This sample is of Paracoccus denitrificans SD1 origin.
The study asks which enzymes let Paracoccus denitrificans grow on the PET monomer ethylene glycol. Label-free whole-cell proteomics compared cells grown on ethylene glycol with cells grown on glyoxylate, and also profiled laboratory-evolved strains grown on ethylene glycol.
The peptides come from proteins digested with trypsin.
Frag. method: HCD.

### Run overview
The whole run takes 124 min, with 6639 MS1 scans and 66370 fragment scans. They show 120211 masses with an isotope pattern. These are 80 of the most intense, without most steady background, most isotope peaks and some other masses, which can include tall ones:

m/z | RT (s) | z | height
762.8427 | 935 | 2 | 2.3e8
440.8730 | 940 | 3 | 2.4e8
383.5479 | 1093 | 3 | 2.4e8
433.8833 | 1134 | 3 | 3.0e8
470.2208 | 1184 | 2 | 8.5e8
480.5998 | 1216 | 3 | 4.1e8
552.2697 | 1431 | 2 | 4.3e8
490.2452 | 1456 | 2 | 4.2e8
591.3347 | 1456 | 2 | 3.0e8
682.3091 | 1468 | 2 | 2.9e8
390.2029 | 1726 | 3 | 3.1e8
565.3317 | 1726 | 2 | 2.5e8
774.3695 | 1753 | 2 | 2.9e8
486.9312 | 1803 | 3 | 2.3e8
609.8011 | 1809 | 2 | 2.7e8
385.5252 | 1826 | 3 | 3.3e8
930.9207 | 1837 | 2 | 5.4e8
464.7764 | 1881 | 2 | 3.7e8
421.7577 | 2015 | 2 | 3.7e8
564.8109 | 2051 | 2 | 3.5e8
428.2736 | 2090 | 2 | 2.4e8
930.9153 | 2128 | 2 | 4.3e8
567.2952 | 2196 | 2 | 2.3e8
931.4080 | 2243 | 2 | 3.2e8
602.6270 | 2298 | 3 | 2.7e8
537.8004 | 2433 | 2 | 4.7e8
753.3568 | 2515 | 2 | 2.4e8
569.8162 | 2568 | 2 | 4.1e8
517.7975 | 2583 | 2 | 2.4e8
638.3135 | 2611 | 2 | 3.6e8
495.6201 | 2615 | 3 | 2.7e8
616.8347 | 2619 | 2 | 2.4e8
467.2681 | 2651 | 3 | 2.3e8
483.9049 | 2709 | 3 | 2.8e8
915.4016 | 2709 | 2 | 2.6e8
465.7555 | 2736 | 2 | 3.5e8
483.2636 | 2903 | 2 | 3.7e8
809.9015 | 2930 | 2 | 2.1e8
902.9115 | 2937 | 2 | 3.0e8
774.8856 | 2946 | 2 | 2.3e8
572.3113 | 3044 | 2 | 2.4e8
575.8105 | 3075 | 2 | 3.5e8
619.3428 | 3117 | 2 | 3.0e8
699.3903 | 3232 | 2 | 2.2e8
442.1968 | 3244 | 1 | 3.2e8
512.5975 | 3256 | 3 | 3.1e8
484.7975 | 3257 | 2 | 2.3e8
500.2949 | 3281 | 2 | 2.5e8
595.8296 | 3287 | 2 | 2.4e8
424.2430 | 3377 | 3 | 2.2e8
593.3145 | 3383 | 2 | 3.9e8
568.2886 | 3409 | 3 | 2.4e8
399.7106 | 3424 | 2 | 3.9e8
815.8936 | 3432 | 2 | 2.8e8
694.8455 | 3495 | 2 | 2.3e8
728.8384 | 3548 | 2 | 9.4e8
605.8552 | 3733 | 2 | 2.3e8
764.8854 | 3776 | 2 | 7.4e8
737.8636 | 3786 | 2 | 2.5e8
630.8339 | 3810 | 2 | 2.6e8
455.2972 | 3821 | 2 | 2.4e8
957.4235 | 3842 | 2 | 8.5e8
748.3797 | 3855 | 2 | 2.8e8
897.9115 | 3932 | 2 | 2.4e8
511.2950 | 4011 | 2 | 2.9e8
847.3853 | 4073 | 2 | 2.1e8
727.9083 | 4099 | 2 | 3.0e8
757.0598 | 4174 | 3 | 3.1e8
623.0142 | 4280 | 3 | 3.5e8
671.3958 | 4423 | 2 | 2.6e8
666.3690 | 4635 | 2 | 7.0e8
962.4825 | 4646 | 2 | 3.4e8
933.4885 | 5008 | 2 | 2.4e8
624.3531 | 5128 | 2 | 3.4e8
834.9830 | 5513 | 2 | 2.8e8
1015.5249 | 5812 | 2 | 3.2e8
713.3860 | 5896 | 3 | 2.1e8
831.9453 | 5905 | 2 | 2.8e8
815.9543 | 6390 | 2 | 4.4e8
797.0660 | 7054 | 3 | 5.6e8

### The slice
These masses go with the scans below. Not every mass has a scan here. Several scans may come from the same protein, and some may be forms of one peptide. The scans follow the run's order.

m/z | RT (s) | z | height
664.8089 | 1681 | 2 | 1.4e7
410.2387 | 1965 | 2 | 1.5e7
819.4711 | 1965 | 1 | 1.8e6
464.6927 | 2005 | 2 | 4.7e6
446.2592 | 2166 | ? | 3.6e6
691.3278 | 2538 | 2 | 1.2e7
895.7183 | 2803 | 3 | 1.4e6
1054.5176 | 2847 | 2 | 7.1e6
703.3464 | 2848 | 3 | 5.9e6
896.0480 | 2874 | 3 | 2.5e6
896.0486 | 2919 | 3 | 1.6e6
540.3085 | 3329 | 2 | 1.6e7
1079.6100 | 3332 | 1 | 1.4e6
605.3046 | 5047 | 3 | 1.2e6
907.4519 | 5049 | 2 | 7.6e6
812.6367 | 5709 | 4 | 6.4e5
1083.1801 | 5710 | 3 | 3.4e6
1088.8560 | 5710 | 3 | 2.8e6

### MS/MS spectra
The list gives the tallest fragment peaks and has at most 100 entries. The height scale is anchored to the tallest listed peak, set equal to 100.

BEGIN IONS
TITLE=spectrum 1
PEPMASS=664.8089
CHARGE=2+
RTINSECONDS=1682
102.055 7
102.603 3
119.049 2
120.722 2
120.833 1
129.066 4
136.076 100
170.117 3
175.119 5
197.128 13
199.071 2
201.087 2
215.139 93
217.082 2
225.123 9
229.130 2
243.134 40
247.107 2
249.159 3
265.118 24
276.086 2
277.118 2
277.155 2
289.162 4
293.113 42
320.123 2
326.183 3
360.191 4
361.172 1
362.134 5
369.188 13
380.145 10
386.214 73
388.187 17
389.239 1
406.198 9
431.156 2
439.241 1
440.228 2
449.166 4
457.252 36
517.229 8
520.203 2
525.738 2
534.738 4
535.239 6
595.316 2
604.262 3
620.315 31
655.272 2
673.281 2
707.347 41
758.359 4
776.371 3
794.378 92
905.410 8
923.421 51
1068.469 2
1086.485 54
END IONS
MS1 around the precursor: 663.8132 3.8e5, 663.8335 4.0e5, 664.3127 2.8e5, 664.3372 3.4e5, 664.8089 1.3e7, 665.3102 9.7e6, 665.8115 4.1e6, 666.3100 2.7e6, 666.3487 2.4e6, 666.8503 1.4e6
Suggested sequence: EIYESSYAPGGR
Conf.: very high, 99%
Ions assigned: {"y1": 175.119, "y3": 289.162, "y4": 386.214, "y5": 457.252, "y6": 620.315, "y7": 707.347, "y8": 794.378, "y9": 923.421, "y10": 1086.485, "b2": 243.134, "b3": 406.198, "b4": 535.239, "y4-NH3": 369.188, "y5-NH3": 440.228, "y8-H2O": 776.371, "y9-H2O": 905.410, "y10-H2O": 1068.469, "y10-H2O 2+": 534.738, "b2-H2O": 225.123, "b3-H2O": 388.187, "b4-H2O": 517.229, "b5-H2O": 604.262, "a1": 102.055, "a2": 215.139, "internal ES-H2O": 199.071, "internal ES": 217.082, "internal IY-CO": 249.159, "internal YE-CO": 265.118, "internal IY": 277.155, "internal YE": 293.113, "internal YES-H2O": 362.134, "internal YES": 380.145, "imm(Y)": 136.076}

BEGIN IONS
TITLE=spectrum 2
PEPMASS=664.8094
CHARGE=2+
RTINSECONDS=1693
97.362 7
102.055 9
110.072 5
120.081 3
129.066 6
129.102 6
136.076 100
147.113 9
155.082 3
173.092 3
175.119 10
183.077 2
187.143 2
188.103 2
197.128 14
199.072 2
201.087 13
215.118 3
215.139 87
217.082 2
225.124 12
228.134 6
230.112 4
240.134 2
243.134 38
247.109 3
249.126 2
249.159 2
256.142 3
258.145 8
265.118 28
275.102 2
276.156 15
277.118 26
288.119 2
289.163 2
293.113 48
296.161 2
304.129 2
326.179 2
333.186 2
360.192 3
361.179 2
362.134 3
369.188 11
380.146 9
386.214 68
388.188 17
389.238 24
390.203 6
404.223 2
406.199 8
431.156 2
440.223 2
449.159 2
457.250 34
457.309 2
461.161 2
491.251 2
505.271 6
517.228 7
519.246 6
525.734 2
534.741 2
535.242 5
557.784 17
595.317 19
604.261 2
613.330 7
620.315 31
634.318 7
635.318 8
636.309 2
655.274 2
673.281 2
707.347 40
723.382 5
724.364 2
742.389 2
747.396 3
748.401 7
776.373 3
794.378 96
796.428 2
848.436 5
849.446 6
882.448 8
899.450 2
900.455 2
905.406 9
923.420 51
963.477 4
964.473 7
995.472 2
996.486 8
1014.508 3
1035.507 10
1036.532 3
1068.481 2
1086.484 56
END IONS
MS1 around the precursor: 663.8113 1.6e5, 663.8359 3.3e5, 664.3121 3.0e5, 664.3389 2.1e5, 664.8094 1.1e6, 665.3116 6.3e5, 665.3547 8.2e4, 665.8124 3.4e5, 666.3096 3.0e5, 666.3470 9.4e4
Same precursor as scan 1 and at about the same time. Recurring here: scan 1's y3, y4, y5, y6, y7, y8, y9 and y10.
Suggested sequence: EIYESSYAPGGR
Conf.: very high, 99%
Ions assigned: {"y1": 175.119, "y3": 289.163, "y4": 386.214, "y5": 457.250, "y6": 620.315, "y7": 707.347, "y8": 794.378, "y9": 923.420, "y10": 1086.484, "b2": 243.134, "b3": 406.199, "b4": 535.242, "y4-NH3": 369.188, "y5-NH3": 440.223, "y8-H2O": 776.373, "y9-H2O": 905.406, "y10-H2O": 1068.481, "y10-H2O 2+": 534.741, "b2-H2O": 225.124, "b3-H2O": 388.188, "b4-H2O": 517.228, "b5-H2O": 604.261, "a1": 102.055, "a2": 215.139, "internal PG": 155.082, "internal ES-H2O": 199.072, "internal ES": 217.082, "internal YES-H2O": 362.134, "internal YES": 380.146, "imm(Y)": 136.076}
Likely interfering peptide: EYADTLETAGTR/2 at m/z 663.81, with b2 293.113, y3 333.186, y4 404.223, y5 505.271, y6 634.318, y7 747.396, y9 963.477

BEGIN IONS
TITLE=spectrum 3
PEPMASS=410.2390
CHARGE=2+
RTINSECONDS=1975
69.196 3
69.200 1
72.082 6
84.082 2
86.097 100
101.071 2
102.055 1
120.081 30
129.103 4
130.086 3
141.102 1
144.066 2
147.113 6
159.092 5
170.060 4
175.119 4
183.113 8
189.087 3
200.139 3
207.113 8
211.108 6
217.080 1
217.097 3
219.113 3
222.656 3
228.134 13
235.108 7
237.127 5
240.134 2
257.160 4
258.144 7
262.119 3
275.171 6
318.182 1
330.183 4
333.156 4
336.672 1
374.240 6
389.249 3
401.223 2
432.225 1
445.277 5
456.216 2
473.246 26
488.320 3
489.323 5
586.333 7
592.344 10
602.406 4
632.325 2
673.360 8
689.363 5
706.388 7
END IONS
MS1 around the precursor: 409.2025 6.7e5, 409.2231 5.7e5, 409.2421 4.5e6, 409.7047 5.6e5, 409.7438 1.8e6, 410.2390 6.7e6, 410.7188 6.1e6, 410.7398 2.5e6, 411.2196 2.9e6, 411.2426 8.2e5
Suggested sequence: LNFAVQK
Conf.: very high, 99%
Ions assigned: {"y1": 147.113, "y2": 275.171, "y3": 374.240, "y4": 445.277, "y5": 592.344, "y6": 706.388, "b2": 228.134, "b6": 673.360, "y1-H2O": 129.103, "y1-NH3": 130.086, "y2-H2O": 257.160, "y2-NH3": 258.144, "y6-NH3": 689.363, "b2-NH3": 211.108, "a2": 200.139, "internal FA": 219.113, "internal NF": 262.119, "internal FAV": 318.182, "internal NFA": 333.156, "internal NFAV": 432.225, "imm(V)": 72.082, "imm(K-NH3)": 84.082, "imm(L/I)": 86.097, "imm(Q)": 101.071, "imm(F)": 120.081}

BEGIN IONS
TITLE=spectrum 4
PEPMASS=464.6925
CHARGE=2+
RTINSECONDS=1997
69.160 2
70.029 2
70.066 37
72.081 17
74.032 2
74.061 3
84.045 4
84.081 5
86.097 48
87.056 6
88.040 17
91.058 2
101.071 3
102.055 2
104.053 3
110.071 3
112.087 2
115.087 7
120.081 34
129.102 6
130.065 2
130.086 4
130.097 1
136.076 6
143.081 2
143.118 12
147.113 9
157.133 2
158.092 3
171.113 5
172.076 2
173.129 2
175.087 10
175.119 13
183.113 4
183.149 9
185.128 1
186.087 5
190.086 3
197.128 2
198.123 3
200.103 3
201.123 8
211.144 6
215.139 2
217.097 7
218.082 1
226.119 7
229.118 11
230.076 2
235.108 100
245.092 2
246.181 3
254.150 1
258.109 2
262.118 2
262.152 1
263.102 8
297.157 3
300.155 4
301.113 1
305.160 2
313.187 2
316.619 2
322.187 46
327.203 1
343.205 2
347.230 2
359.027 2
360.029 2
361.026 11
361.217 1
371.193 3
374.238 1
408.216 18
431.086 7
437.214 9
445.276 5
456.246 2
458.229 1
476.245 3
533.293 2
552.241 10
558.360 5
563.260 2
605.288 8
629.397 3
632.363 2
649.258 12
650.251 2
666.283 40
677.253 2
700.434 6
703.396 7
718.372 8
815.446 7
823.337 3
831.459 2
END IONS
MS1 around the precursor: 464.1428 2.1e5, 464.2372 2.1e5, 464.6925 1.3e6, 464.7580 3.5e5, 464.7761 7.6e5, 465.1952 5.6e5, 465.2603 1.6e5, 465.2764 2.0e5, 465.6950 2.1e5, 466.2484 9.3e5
Suggested sequence: DFNDDFR
Conf.: very high, 99%
Ions assigned: {"y1": 175.119, "y2": 322.187, "y3": 437.214, "y4": 552.241, "y5": 666.283, "b2": 263.102, "y1-NH3": 158.092, "y2-NH3": 305.160, "y5-NH3": 649.258, "b2-H2O": 245.092, "a1": 88.040, "a2": 235.108, "internal ND": 230.076, "internal FN": 262.118, "imm(N)": 87.056, "imm(R-NH3)": 112.087, "imm(F)": 120.081}
Likely interfering peptide: LDAAIAQVK/2 at m/z 464.78, with y1 147.113, b2 229.118, y2 246.181, b3 300.155, b4 371.193, y3 374.238, y4 445.276, y5 558.360, y6 629.397, y7 700.434

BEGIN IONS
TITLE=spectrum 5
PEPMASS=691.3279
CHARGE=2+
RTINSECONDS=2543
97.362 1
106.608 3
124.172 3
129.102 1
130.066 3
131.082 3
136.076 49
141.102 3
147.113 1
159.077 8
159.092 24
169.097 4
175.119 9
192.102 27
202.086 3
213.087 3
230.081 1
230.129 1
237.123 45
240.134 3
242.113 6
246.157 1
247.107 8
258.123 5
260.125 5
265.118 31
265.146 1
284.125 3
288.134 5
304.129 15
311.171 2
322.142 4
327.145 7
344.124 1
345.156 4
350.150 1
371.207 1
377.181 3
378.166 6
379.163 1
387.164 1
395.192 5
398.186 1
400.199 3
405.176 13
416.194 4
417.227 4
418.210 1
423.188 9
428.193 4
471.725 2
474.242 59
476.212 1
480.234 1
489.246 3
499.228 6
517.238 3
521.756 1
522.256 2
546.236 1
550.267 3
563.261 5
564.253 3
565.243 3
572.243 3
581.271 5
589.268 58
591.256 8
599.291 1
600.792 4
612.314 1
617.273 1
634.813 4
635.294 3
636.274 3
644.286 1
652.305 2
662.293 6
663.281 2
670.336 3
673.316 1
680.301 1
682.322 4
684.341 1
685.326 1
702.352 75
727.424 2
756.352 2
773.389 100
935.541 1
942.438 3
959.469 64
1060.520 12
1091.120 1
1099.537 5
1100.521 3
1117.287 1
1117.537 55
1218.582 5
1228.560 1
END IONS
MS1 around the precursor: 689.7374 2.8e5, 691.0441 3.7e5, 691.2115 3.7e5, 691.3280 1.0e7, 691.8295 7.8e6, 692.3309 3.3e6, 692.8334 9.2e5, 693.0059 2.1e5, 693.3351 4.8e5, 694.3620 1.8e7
Suggested sequence: YTGTWALDGGNAR
Conf.: very high, 99%
Ions assigned: {"y1": 175.119, "y2": 246.157, "y5": 474.242, "y6": 589.268, "y7": 702.352, "y8": 773.389, "y9": 959.469, "y9 2+": 480.234, "y10": 1060.520, "y11": 1117.537, "y12": 1218.582, "b2": 265.118, "b3": 322.142, "b4": 423.188, "b6": 680.301, "y6-NH3": 572.243, "y7-H2O": 684.341, "y7-NH3": 685.326, "y9-NH3": 942.438, "y9-NH3 2+": 471.725, "y10-H2O 2+": 521.756, "y11-H2O": 1099.537, "y11-NH3": 1100.521, "y11-H2O 2+": 550.267, "y12-H2O 2+": 600.792, "b2-H2O": 247.107, "b3-H2O": 304.129, "b4-H2O": 405.176, "b5-H2O": 591.256, "b6-H2O": 662.293, "a2": 237.123, "a4": 395.192, "a6": 652.305, "p-H2O 2+": 682.322, "internal TG-CO": 131.082, "internal TG": 159.077, "internal WA-CO": 230.129, "internal TGT-H2O": 242.113, "internal WA": 258.123, "internal TGT": 260.125, "internal TW": 288.134, "internal GTW-H2O": 327.145, "internal GTW": 345.156, "internal WAL": 371.207, "internal GTWA": 416.194, "imm(Y)": 136.076, "imm(W)": 159.092}

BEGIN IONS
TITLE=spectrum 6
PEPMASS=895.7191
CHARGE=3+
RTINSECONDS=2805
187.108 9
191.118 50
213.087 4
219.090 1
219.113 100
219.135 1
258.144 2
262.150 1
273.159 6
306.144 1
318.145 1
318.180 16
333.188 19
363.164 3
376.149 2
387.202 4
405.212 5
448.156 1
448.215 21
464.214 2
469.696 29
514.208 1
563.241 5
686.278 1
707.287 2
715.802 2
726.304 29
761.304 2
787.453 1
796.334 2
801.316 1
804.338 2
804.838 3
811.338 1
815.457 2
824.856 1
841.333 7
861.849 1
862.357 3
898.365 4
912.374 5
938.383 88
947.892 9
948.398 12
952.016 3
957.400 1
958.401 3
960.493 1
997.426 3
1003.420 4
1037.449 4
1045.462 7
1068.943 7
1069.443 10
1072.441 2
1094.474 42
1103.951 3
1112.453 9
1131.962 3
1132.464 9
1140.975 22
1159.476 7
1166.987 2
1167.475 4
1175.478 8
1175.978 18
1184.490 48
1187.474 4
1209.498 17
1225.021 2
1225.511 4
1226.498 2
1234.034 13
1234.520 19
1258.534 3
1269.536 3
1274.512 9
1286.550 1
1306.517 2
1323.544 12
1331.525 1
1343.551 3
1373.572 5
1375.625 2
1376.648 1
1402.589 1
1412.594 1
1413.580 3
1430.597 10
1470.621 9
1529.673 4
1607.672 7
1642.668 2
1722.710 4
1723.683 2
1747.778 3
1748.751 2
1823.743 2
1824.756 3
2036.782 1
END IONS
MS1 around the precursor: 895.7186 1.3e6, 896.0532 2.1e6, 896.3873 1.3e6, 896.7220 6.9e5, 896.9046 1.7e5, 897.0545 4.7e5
Suggested sequence: FAVSGSNQATDHFNDGVPDYDDASR
Conf.: very high, 99%
Ions assigned: {"y2": 262.150, "y3": 333.188, "y4": 448.215, "y5": 563.241, "y6": 726.304, "y7": 841.333, "y8": 938.383, "y8 2+": 469.696, "y9": 1037.449, "y10": 1094.474, "y11": 1209.498, "y12": 1323.544, "y13": 1470.621, "y14": 1607.672, "y14 2+": 804.338, "y15": 1722.710, "y15 2+": 861.849, "y16": 1823.743, "y16 2+": 912.374, "y17 2+": 947.892, "y19 2+": 1068.943, "y20 2+": 1112.453, "y21 2+": 1140.975, "y22 2+": 1184.490, "y23 2+": 1234.034, "y24 2+": 1269.536, "b2": 219.113, "b3": 318.180, "b4": 405.212, "b15 2+": 796.334, "b16 2+": 824.856, "b17": 1747.778, "y12-NH3": 1306.517, "y18-NH3 2+": 1003.420, "y20-NH3 2+": 1103.951, "y21-H2O 2+": 1131.962, "y21-NH3 2+": 1132.464, "y22-H2O 2+": 1175.478, "y22-NH3 2+": 1175.978, "y23-H2O 2+": 1225.021, "y23-NH3 2+": 1225.511, "b4-H2O": 387.202, "a2": 191.118, "internal VS": 187.108, "internal PD": 213.087, "internal AVS": 258.144, "internal PDY": 376.149, "internal DHFN": 514.208, "y17 2+ isotope": 948.398, "y19 2+ isotope": 1069.443, "y16 isotope": 1824.756}

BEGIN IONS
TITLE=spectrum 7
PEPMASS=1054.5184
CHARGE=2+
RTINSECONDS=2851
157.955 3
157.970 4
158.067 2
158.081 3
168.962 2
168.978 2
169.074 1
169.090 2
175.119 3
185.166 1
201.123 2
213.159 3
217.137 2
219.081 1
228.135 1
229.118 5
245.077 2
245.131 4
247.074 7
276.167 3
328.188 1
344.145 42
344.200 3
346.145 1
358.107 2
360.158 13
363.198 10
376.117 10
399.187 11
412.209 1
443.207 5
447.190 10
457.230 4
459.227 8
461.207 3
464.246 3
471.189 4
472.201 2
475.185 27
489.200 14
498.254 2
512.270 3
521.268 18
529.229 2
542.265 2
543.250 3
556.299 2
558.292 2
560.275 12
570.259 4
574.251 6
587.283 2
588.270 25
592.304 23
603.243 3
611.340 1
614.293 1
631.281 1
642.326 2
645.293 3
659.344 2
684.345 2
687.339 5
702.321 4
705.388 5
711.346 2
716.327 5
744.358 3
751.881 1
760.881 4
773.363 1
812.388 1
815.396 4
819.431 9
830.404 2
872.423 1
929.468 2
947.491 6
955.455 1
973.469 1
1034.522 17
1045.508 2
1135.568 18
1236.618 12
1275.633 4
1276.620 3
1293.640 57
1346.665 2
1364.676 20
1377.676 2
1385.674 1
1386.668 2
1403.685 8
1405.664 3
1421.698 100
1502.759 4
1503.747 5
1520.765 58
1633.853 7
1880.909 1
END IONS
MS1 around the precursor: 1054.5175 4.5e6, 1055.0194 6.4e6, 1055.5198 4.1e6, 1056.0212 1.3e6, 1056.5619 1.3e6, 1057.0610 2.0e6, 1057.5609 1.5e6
Suggested sequence: VEDMIVGAGTTSQNIAGTSTR
Conf.: very high, 99%
Ions assigned: {"y1": 175.119, "y2": 276.167, "y3": 363.198, "y4": 464.246, "y5": 521.268, "y6": 592.304, "y7": 705.388, "y8": 819.431, "y9": 947.491, "y10": 1034.522, "y11": 1135.568, "y12": 1236.618, "y13": 1293.640, "y14": 1364.676, "y15": 1421.698, "y15 2+": 711.346, "y16": 1520.765, "y16 2+": 760.881, "y17": 1633.853, "b2": 229.118, "b3": 344.145, "b4": 475.185, "b5": 588.270, "b6": 687.339, "b7": 744.358, "b8": 815.396, "b9": 872.423, "b10": 973.469, "y13-H2O": 1275.633, "y13-NH3": 1276.620, "y14-H2O": 1346.665, "y15-H2O": 1403.685, "y16-H2O": 1502.759, "y16-NH3": 1503.747, "y16-H2O 2+": 751.881, "b5-H2O": 570.259, "b10-H2O": 955.455, "a2": 201.123, "a4": 447.190, "a5": 560.275, "a6": 659.344, "p-H2O 2+": 1045.508, "internal IV-CO": 185.166, "internal IV": 213.159, "internal MI-CO": 217.137, "internal DM-CO": 219.081, "internal NI": 228.135, "internal ED": 245.077, "internal MI": 245.131, "internal DM": 247.074, "internal MIV": 344.200, "internal EDM-H2O": 358.107, "internal DMI": 360.158, "internal EDM": 376.117, "internal DMIV": 459.227, "internal EDMI": 489.200}

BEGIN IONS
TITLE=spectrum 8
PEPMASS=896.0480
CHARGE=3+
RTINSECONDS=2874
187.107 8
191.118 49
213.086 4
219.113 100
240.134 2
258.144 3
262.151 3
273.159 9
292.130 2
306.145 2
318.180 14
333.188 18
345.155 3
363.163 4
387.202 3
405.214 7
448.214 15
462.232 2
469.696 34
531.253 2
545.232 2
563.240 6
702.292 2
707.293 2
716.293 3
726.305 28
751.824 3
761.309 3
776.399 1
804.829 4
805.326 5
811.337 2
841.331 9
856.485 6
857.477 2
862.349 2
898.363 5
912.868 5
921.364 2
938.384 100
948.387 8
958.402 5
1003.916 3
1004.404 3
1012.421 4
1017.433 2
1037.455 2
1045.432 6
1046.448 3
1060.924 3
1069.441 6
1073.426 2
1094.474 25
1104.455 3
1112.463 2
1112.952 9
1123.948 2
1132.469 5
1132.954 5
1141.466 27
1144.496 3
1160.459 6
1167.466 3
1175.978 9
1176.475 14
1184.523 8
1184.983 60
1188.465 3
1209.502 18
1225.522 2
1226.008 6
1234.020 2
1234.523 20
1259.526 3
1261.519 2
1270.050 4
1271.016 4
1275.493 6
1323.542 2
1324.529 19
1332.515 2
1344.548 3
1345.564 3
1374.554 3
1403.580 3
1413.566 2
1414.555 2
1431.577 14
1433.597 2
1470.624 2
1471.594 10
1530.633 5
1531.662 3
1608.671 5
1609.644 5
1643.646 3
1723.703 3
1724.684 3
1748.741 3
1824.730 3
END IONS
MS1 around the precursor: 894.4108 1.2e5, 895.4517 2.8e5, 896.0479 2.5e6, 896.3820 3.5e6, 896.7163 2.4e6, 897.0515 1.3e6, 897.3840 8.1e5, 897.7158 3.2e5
Relative to scan 6, the neutral mass is about 0.99 Da heavier. Recurring here: scan 6's y5, y6, y7, y8, y8 2+, y9, y10 and y11. Shifted by that mass, divided by the ion's charge: that scan's b17 to 1748.741, y12 to 1324.529, y13 to 1471.594, y14 to 1608.671, y14 2+ to 804.829.
Suggested sequence: FAVSGSNQATDHFN[Deamidated]DGVPDYDDASR
Conf.: very high, 99%
Ions assigned: {"y2": 262.151, "y3": 333.188, "y4": 448.214, "y5": 563.240, "y6": 726.305, "y7": 841.331, "y8": 938.384, "y8 2+": 469.696, "y9": 1037.455, "y10": 1094.474, "y11": 1209.502, "y12": 1324.529, "y13": 1471.594, "y14": 1608.671, "y14 2+": 804.829, "y15 2+": 862.349, "y16": 1824.730, "y16 2+": 912.868, "y17 2+": 948.387, "y18 2+": 1012.421, "y19 2+": 1069.441, "y20 2+": 1112.952, "y21 2+": 1141.466, "y22 2+": 1184.983, "y23 2+": 1234.523, "b2": 219.113, "b3": 318.180, "b4": 405.214, "b5": 462.232, "b17": 1748.741, "y5-H2O": 545.232, "y8-NH3": 921.364, "y19-NH3 2+": 1060.924, "y21-H2O 2+": 1132.469, "y21-NH3 2+": 1132.954, "y22-H2O 2+": 1175.978, "y22-NH3 2+": 1176.475, "y23-H2O 2+": 1225.522, "y23-NH3 2+": 1226.008, "y24-NH3 2+": 1261.519, "b4-H2O": 387.202, "b6-H2O": 531.253, "a2": 191.118, "internal VS": 187.107, "internal PD": 213.086, "internal AVS-H2O": 240.134, "internal AVS": 258.144, "y14 2+ isotope": 805.326}

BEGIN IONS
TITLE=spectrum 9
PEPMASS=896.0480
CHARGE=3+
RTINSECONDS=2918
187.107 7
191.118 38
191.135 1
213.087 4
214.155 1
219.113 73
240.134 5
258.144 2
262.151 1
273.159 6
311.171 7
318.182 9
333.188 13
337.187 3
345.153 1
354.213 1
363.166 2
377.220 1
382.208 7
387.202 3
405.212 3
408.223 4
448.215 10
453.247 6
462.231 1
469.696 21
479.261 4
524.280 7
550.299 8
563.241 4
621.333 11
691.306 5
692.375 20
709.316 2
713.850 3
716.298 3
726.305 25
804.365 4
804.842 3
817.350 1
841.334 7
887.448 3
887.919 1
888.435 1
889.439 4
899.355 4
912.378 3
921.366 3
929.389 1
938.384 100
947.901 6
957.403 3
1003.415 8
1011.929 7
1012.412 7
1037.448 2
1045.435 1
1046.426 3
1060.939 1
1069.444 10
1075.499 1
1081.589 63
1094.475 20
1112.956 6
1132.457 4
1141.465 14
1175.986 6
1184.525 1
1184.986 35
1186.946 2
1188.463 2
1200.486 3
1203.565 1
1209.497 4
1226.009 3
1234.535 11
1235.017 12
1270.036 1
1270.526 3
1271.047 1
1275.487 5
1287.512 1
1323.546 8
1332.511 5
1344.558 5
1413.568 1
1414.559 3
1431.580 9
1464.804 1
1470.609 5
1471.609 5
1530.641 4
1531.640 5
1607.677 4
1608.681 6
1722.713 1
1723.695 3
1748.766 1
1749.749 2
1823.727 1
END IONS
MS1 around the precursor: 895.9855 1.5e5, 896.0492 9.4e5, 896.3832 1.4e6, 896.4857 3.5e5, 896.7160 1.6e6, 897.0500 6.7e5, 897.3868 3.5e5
Same precursor as scan 8. A modification may sit on another residue here, which would move the fragments between the two sites. The peaks in common include that scan's y8 2+, y9, y10, y11, y19 2+, y20 2+, y21 2+ and y22 2+.
Suggested sequence: FAVSGSN[Deamidated]QATDHFNDGVPDYDDASR
Conf.: high, 95%
Ions assigned: {"y2": 262.151, "y3": 333.188, "y4": 448.215, "y5": 563.241, "y6": 726.305, "y7": 841.334, "y8": 938.384, "y8 2+": 469.696, "y9": 1037.448, "y10": 1094.475, "y11": 1209.497, "y12": 1323.546, "y13": 1470.609, "y14": 1607.677, "y15": 1722.713, "y16 2+": 912.378, "y17 2+": 947.901, "y18 2+": 1011.929, "y19 2+": 1069.444, "y20 2+": 1112.956, "y21 2+": 1141.465, "y22 2+": 1184.986, "y24 2+": 1270.036, "b2": 219.113, "b3": 318.182, "b4": 405.212, "b5": 462.231, "b17": 1748.766, "y8-NH3": 921.366, "y18-NH3 2+": 1003.415, "y21-H2O 2+": 1132.457, "y22-H2O 2+": 1175.986, "y23-NH3 2+": 1226.009, "b4-H2O": 387.202, "a2": 191.118, "a4": 377.220, "internal VS": 187.107, "internal PD": 213.087, "internal AVS-H2O": 240.134, "internal AVS": 258.144, "y13 isotope": 1471.609, "y14 isotope": 1608.681}

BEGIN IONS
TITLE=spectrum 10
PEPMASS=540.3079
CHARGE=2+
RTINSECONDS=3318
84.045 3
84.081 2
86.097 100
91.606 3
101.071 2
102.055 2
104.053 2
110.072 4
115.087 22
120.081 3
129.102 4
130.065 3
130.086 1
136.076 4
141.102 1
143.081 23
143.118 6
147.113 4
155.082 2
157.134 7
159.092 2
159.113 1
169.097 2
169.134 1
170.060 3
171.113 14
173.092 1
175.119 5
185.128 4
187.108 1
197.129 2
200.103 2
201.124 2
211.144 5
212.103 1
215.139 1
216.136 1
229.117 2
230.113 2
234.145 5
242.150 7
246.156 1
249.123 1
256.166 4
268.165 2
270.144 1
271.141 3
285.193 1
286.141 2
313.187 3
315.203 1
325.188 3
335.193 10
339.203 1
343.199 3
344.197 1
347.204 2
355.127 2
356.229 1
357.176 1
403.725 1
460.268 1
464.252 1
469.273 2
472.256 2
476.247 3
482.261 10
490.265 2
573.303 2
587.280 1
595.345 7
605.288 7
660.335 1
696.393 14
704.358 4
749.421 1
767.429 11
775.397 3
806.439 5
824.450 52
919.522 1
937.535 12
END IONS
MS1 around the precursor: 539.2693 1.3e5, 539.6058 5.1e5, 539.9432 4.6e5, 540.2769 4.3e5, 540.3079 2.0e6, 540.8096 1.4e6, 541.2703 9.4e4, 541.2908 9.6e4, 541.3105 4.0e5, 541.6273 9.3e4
Suggested sequence: AALGATLFTSK
Conf.: very high, 99%
Ions assigned: {"y1": 147.113, "y2": 234.145, "y3": 335.193, "y4": 482.261, "y5": 595.345, "y6": 696.393, "y7": 767.429, "y8": 824.450, "y9": 937.535, "y9 2+": 469.273, "b2": 143.081, "b3": 256.166, "b4": 313.187, "y1-H2O": 129.102, "y1-NH3": 130.086, "y2-H2O": 216.136, "y4-H2O": 464.252, "y7-H2O": 749.421, "y8-H2O": 806.439, "y8-H2O 2+": 403.725, "y9-H2O": 919.522, "y9-H2O 2+": 460.268, "a2": 115.087, "a4": 285.193, "internal AT-H2O": 155.082, "internal AL-CO": 157.134, "internal AT": 173.092, "internal AL": 185.128, "internal TL-H2O": 197.129, "internal GAT-H2O": 212.103, "internal TL": 215.139, "internal GAT": 230.113, "internal ALG": 242.150, "internal FT": 249.123, "internal LGAT": 343.199, "imm(K-NH3)": 84.081, "imm(L/I)": 86.097, "imm(F)": 120.081}
Likely interfering peptide: VALGDIDSAAVEETAR/3 at m/z 539.61, with b2 171.113, y1 175.119, y2 246.156, y3 347.204, y4 476.247, y5 605.288, y6 704.358, y7 775.397

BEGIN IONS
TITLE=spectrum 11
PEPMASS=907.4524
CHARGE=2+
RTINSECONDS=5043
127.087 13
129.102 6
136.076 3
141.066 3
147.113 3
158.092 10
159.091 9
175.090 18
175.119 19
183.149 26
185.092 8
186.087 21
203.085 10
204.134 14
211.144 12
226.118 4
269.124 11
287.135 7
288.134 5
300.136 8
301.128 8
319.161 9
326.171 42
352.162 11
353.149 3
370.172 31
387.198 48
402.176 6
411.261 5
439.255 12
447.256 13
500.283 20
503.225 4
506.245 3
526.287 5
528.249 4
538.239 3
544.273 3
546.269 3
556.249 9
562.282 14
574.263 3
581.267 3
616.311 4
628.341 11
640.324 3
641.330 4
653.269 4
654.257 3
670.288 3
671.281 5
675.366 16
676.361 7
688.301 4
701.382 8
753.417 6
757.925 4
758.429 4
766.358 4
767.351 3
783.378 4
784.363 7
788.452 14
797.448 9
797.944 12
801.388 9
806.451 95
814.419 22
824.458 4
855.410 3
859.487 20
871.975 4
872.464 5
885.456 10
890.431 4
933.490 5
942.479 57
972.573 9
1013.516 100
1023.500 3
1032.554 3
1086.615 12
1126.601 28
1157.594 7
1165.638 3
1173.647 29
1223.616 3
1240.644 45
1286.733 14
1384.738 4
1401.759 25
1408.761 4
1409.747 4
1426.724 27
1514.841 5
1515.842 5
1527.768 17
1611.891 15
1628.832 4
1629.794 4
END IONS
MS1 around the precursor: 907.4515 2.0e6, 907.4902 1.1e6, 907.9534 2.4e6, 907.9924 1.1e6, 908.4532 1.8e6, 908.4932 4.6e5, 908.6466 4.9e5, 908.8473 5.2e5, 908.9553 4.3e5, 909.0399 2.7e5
Suggested sequence: NATTWNIAGAWQLPDR
Conf.: very high, 99%
Ions assigned: {"y1": 175.119, "y3": 387.198, "y4": 500.283, "y5": 628.341, "y6": 814.419, "y7": 885.456, "y8": 942.479, "y9": 1013.516, "y10": 1126.601, "y11": 1240.644, "y12": 1426.724, "y13": 1527.768, "b2": 186.087, "b3": 287.135, "b5": 574.263, "b6": 688.301, "b7": 801.388, "y11-NH3": 1223.616, "b3-H2O": 269.124, "b4-H2O": 370.172, "b5-H2O": 556.249, "b6-H2O": 670.288, "b6-NH3": 671.281, "b7-H2O": 783.378, "b7-NH3": 784.363, "a2": 158.092, "a5": 546.269, "internal LP-CO": 183.149, "internal LP": 211.144, "internal TW": 288.134, "internal WN": 301.128, "internal LPD": 326.171, "internal TWN": 402.176, "internal TTWN": 503.225, "imm(W)": 159.091}

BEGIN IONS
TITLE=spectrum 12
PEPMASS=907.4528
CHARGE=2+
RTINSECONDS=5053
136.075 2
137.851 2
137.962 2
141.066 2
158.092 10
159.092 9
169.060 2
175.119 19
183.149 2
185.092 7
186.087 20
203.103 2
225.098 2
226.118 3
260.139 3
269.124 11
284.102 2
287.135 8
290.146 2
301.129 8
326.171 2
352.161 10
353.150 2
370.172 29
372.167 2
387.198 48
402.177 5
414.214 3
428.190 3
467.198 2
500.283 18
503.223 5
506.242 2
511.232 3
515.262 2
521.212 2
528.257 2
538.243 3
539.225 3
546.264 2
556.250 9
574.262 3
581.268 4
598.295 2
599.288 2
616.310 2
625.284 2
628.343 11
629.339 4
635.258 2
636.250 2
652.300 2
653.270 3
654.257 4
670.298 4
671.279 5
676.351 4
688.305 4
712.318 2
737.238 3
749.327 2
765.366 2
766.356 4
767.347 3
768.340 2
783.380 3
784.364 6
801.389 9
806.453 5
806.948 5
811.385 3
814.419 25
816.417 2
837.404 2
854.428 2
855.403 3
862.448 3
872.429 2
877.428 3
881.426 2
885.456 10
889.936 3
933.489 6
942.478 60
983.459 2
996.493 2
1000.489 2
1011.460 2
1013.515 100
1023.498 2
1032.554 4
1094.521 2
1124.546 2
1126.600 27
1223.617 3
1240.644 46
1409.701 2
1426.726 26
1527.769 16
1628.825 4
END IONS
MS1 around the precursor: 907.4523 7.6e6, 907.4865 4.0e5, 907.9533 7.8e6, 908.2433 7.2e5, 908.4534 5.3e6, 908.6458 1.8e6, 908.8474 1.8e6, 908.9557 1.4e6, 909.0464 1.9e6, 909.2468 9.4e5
Same precursor as scan 11 and at about the same time. Shared peaks include that scan's y6, y7, y8, y9, y10, y11, y12 and y13.
Suggested sequence: NATTWNIAGAWQLPDR
Conf.: very high, 99%
Ions assigned: {"y1": 175.119, "y2": 290.146, "y3": 387.198, "y4": 500.283, "y5": 628.343, "y6": 814.419, "y7": 885.456, "y8": 942.478, "y9": 1013.515, "y10": 1126.600, "y11": 1240.644, "y12": 1426.726, "y13": 1527.769, "y14": 1628.825, "b2": 186.087, "b3": 287.135, "b5": 574.262, "b6": 688.305, "b7": 801.389, "b8": 872.429, "b10": 1000.489, "y9-NH3": 996.493, "y11-NH3": 1223.617, "b2-NH3": 169.060, "b3-H2O": 269.124, "b4-H2O": 370.172, "b5-H2O": 556.250, "b6-H2O": 670.298, "b6-NH3": 671.279, "b7-H2O": 783.380, "b7-NH3": 784.364, "b8-NH3": 855.403, "b10-NH3": 983.459, "b13-H2O": 1409.701, "a2": 158.092, "a5": 546.264, "internal TT-H2O": 185.092, "internal TT": 203.103, "internal WN": 301.129, "internal LPD": 326.171, "internal TWN": 402.177, "internal WNI": 414.214, "internal TTWN": 503.223, "internal TWNI": 515.262, "imm(W)": 159.092}

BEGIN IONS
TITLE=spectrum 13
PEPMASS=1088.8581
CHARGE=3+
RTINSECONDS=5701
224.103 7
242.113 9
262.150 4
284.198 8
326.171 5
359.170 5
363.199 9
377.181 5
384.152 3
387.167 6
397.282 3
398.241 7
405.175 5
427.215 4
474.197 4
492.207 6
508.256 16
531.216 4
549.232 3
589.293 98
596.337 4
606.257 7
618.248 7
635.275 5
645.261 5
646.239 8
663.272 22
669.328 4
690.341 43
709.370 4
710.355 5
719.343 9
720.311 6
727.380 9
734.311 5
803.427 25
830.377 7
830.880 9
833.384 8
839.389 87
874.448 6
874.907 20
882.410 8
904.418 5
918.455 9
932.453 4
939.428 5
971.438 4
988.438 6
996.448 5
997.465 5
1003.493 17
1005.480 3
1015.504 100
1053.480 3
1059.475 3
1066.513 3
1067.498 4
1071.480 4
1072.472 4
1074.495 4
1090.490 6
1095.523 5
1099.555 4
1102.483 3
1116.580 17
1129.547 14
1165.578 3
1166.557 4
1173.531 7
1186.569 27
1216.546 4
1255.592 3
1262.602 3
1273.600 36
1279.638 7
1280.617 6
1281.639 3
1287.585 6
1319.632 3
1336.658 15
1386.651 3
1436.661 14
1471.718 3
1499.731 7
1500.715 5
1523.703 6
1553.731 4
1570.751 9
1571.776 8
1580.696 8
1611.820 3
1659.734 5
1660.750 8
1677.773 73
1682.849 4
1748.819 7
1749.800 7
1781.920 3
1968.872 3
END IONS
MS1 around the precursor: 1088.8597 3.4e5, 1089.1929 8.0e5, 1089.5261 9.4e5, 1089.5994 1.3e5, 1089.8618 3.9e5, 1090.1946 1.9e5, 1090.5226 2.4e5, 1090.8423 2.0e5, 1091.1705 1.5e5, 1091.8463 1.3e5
Suggested sequence: AIVNPTMFELYGYAP[Oxidation]GSYSGNPDLTPETSR as its M+1 isotope
Conf.: high, 90%
Ions assigned: {"y2": 262.150, "y3": 363.199, "y5": 589.293, "y6": 690.341, "y7": 803.427, "y8": 918.455, "y9": 1015.504, "y9 2+": 508.256, "y10": 1129.547, "y11": 1186.569, "y12": 1273.600, "y13": 1436.661, "y14": 1523.703, "b3": 284.198, "b4": 398.241, "b6": 596.337, "b7": 727.380, "b8": 874.448, "b9": 1003.493, "b10": 1116.580, "b11": 1279.638, "b12": 1336.658, "b13": 1499.731, "b14": 1570.751, "y12-H2O": 1255.592, "b7-H2O": 709.370, "b7-NH3": 710.355, "b10-NH3": 1099.555, "b11-NH3": 1262.602, "b12-NH3": 1319.632, "b14-NH3": 1553.731, "internal AP[Oxidation]G": 242.113, "internal PDL": 326.171, "internal GNPD": 384.152, "internal GYAP[Oxidation]": 405.175, "internal PDLT": 427.215, "internal PTMFE": 606.257, "internal PTMFEL": 719.343}

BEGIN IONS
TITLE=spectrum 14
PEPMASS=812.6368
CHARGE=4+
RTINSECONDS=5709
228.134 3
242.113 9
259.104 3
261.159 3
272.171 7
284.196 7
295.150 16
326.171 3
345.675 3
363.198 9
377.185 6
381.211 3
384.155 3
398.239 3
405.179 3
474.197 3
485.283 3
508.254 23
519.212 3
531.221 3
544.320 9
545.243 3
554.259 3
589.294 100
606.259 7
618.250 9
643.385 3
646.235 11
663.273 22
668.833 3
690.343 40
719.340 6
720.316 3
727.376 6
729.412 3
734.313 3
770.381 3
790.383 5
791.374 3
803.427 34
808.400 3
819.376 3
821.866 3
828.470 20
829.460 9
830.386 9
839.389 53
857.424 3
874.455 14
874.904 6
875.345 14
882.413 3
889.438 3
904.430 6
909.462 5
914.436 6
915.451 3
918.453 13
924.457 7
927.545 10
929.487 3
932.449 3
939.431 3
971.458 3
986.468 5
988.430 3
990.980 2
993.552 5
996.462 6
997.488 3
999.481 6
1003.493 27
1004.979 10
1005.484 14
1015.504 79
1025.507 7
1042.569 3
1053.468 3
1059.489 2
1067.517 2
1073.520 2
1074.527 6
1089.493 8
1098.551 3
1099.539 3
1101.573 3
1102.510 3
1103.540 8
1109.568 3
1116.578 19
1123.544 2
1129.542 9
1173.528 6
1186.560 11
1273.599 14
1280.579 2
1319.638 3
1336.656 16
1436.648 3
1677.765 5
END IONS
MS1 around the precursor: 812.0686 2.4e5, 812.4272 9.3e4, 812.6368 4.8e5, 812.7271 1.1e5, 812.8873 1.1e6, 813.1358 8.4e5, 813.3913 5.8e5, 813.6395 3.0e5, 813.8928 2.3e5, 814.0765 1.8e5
Suggested sequence: AIVNPTMFELYGYAPGSYSGNPDLTPETSR
Conf.: very high, 99%
Ions assigned: {"y3": 363.198, "y5": 589.294, "y5 2+": 295.150, "y6": 690.343, "y6 2+": 345.675, "y7": 803.427, "y8": 918.453, "y9": 1015.504, "y9 2+": 508.254, "y10": 1129.542, "y11": 1186.560, "y12": 1273.599, "y13": 1436.648, "y16": 1677.765, "y16 2+": 839.389, "y17 2+": 874.904, "b3": 284.196, "b4": 398.239, "b7": 727.376, "b8": 874.455, "b9": 1003.493, "b10": 1116.578, "b12": 1336.656, "y9-H2O": 997.488, "y16-H2O 2+": 830.386, "b4-NH3": 381.211, "b8-NH3": 857.424, "b9-NH3": 986.468, "b10-H2O": 1098.551, "b10-NH3": 1099.539, "b12-NH3": 1319.638, "internal PGS": 242.113, "internal SGN": 259.104, "internal PDL": 326.171, "internal YGY": 384.155, "internal PGSY": 405.179, "internal PTMFE": 606.259, "internal PTMFEL": 719.340}

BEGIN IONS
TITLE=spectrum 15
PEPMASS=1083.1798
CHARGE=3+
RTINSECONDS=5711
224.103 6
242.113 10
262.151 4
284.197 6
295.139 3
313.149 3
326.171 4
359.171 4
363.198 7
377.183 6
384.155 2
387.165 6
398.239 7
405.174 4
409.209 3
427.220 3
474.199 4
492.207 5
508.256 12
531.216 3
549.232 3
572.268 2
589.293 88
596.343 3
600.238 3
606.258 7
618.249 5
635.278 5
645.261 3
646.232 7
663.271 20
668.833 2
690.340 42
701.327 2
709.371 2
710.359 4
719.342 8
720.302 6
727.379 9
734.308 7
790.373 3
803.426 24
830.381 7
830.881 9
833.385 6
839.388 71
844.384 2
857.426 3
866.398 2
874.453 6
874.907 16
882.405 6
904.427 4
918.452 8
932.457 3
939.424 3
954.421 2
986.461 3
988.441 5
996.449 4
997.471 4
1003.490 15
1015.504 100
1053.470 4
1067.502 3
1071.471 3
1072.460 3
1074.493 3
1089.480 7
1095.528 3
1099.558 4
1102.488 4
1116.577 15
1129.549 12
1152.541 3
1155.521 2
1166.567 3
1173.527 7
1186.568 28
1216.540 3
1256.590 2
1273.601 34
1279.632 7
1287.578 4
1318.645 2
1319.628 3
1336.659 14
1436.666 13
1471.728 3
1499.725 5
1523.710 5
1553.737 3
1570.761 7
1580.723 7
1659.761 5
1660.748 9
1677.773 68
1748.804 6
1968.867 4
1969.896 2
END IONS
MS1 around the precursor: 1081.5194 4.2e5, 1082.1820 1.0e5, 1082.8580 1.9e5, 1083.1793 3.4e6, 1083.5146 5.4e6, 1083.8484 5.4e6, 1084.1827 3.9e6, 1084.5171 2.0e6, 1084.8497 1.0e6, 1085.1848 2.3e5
Same neutral mass as scan 14, at another charge and at about the same time. The peaks in common include scan 14's y9 2+, y10, y11, y12, y13, y16, y16 2+ and y17 2+.
Suggested sequence: AIVNPTMFELYGYAPGSYSGNPDLTPETSR
Conf.: very high, 99%
Ions assigned: {"y2": 262.151, "y3": 363.198, "y5": 589.293, "y6": 690.340, "y7": 803.426, "y8": 918.452, "y9": 1015.504, "y9 2+": 508.256, "y10": 1129.549, "y11": 1186.568, "y12": 1273.601, "y13": 1436.666, "y15": 1580.723, "y16": 1677.773, "y16 2+": 839.388, "y17": 1748.804, "y17 2+": 874.907, "b3": 284.197, "b4": 398.239, "b6": 596.343, "b7": 727.379, "b8": 874.453, "b9": 1003.490, "b10": 1116.577, "b11": 1279.632, "b12": 1336.659, "b13": 1499.725, "b14": 1570.761, "y5-NH3": 572.268, "y16-H2O": 1659.761, "y16-NH3": 1660.748, "y16-H2O 2+": 830.381, "y16-NH3 2+": 830.881, "y17-NH3 2+": 866.398, "b7-H2O": 709.371, "b7-NH3": 710.359, "b8-NH3": 857.426, "b9-NH3": 986.461, "b10-NH3": 1099.558, "b12-H2O": 1318.645, "b12-NH3": 1319.628, "b14-NH3": 1553.737, "a13": 1471.728, "internal PGS-H2O": 224.103, "internal PGS": 242.113, "internal NPT-H2O": 295.139, "internal NPT": 313.149, "internal PDL": 326.171, "internal YGY": 384.155, "internal PGSY": 405.174, "internal PDLT": 427.220, "internal PGSYS": 492.207, "internal PGSYSG": 549.232, "internal PTMFE": 606.258, "internal PTMFEL": 719.342}

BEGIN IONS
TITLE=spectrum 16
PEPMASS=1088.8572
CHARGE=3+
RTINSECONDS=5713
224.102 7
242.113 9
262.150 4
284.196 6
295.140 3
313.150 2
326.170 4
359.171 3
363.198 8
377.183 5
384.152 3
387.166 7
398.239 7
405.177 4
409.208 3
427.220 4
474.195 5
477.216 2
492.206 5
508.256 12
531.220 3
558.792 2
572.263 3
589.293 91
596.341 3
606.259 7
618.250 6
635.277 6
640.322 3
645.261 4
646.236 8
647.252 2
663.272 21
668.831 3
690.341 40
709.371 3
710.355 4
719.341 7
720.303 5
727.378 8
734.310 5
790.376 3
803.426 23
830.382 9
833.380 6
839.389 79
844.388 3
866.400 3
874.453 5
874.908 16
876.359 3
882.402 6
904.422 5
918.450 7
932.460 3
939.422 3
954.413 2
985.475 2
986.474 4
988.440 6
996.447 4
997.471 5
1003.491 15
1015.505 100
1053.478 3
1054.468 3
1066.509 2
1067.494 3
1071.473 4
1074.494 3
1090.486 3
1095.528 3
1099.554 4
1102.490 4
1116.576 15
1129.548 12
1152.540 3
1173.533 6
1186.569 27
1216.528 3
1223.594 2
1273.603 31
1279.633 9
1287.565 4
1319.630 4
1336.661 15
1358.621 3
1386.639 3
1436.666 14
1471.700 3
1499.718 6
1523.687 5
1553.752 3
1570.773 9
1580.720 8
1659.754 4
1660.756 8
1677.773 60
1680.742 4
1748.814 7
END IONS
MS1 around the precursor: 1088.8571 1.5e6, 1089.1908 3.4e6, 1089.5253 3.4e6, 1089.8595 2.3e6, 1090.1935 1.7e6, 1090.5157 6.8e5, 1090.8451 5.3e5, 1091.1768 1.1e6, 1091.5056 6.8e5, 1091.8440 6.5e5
Suggested sequence: AIVNPTMFELYGYAP[Oxidation]GSYSGNPDLTPETSR as its M+1 isotope
Conf.: high, 90%
Ions assigned: {"y2": 262.150, "y3": 363.198, "y5": 589.293, "y6": 690.341, "y7": 803.426, "y8": 918.450, "y9": 1015.505, "y9 2+": 508.256, "y10": 1129.548, "y11": 1186.569, "y12": 1273.603, "y13": 1436.666, "y14": 1523.687, "y15": 1580.720, "b3": 284.196, "b4": 398.239, "b6": 596.341, "b7": 727.378, "b8": 874.453, "b9": 1003.491, "b10": 1116.576, "b11": 1279.633, "b12": 1336.661, "b13": 1499.718, "b14": 1570.773, "y5-NH3": 572.263, "b7-H2O": 709.371, "b7-NH3": 710.355, "b9-H2O": 985.475, "b9-NH3": 986.474, "b10-NH3": 1099.554, "b12-NH3": 1319.630, "internal AP[Oxidation]G": 242.113, "internal NPT-H2O": 295.140, "internal NPT": 313.150, "internal PDL": 326.170, "internal YGY": 384.152, "internal GYAP[Oxidation]": 405.177, "internal PDLT": 427.220, "internal PTMF": 477.216, "internal PTMFE": 606.259, "internal PTMFEL": 719.341}

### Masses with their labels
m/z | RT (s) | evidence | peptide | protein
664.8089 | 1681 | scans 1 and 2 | EIYESSYAPGGR | TonB-dependent receptor (A1BAA2)
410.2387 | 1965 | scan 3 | LNFAVQK | TonB-dependent receptor (A1BAA2)
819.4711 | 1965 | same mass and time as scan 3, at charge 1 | LNFAVQK | TonB-dependent receptor (A1BAA2)
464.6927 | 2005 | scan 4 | DFNDDFR | TonB-dependent receptor (A1BAA2)
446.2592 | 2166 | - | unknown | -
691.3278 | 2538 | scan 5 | YTGTWALDGGNAR | TonB-dependent receptor (A1BAA2)
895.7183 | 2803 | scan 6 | FAVSGSNQATDHFNDGVPDYDDASR | TonB-dependent receptor (A1BAA2)
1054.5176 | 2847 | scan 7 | VEDMIVGAGTTSQNIAGTSTR | TonB-dependent receptor (A1BAA2)
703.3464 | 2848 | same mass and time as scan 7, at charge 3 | VEDMIVGAGTTSQNIAGTSTR | TonB-dependent receptor (A1BAA2)
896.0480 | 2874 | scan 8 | FAVSGSNQATDHFN[Deamidated]DGVPDYDDASR | TonB-dependent receptor (A1BAA2)
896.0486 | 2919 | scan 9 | FAVSGSN[Deamidated]QATDHFNDGVPDYDDASR | TonB-dependent receptor (A1BAA2)
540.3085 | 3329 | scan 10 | AALGATLFTSK | TonB-dependent receptor (A1BAA2)
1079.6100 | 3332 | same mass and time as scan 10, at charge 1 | AALGATLFTSK | TonB-dependent receptor (A1BAA2)
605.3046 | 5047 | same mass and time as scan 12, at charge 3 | NATTWNIAGAWQLPDR | TonB-dependent receptor (A1BAA2)
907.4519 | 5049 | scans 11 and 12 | NATTWNIAGAWQLPDR | TonB-dependent receptor (A1BAA2)
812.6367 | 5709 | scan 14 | AIVNPTMFELYGYAPGSYSGNPDLTPETSR | TonB-dependent receptor (A1BAA2)
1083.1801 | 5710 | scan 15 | AIVNPTMFELYGYAPGSYSGNPDLTPETSR | TonB-dependent receptor (A1BAA2)
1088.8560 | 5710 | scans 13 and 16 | AIVNPTMFELYGYAP[Oxidation]GSYSGNPDLTPETSR as its M+1 isotope | TonB-dependent receptor (A1BAA2)

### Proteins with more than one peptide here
- Scans 1, 2, 3, 4, 5, 6, 7, 8, 9, 10, 11, 12, 13, 14, 15 and 16: 9 peptides of TonB-dependent receptor (Pden_4382, A1BAA2). These scans cover residues 294-318, 324-336, 342-348, 351-362, 391-413, 424-453 and 468-499 of its 635 residues.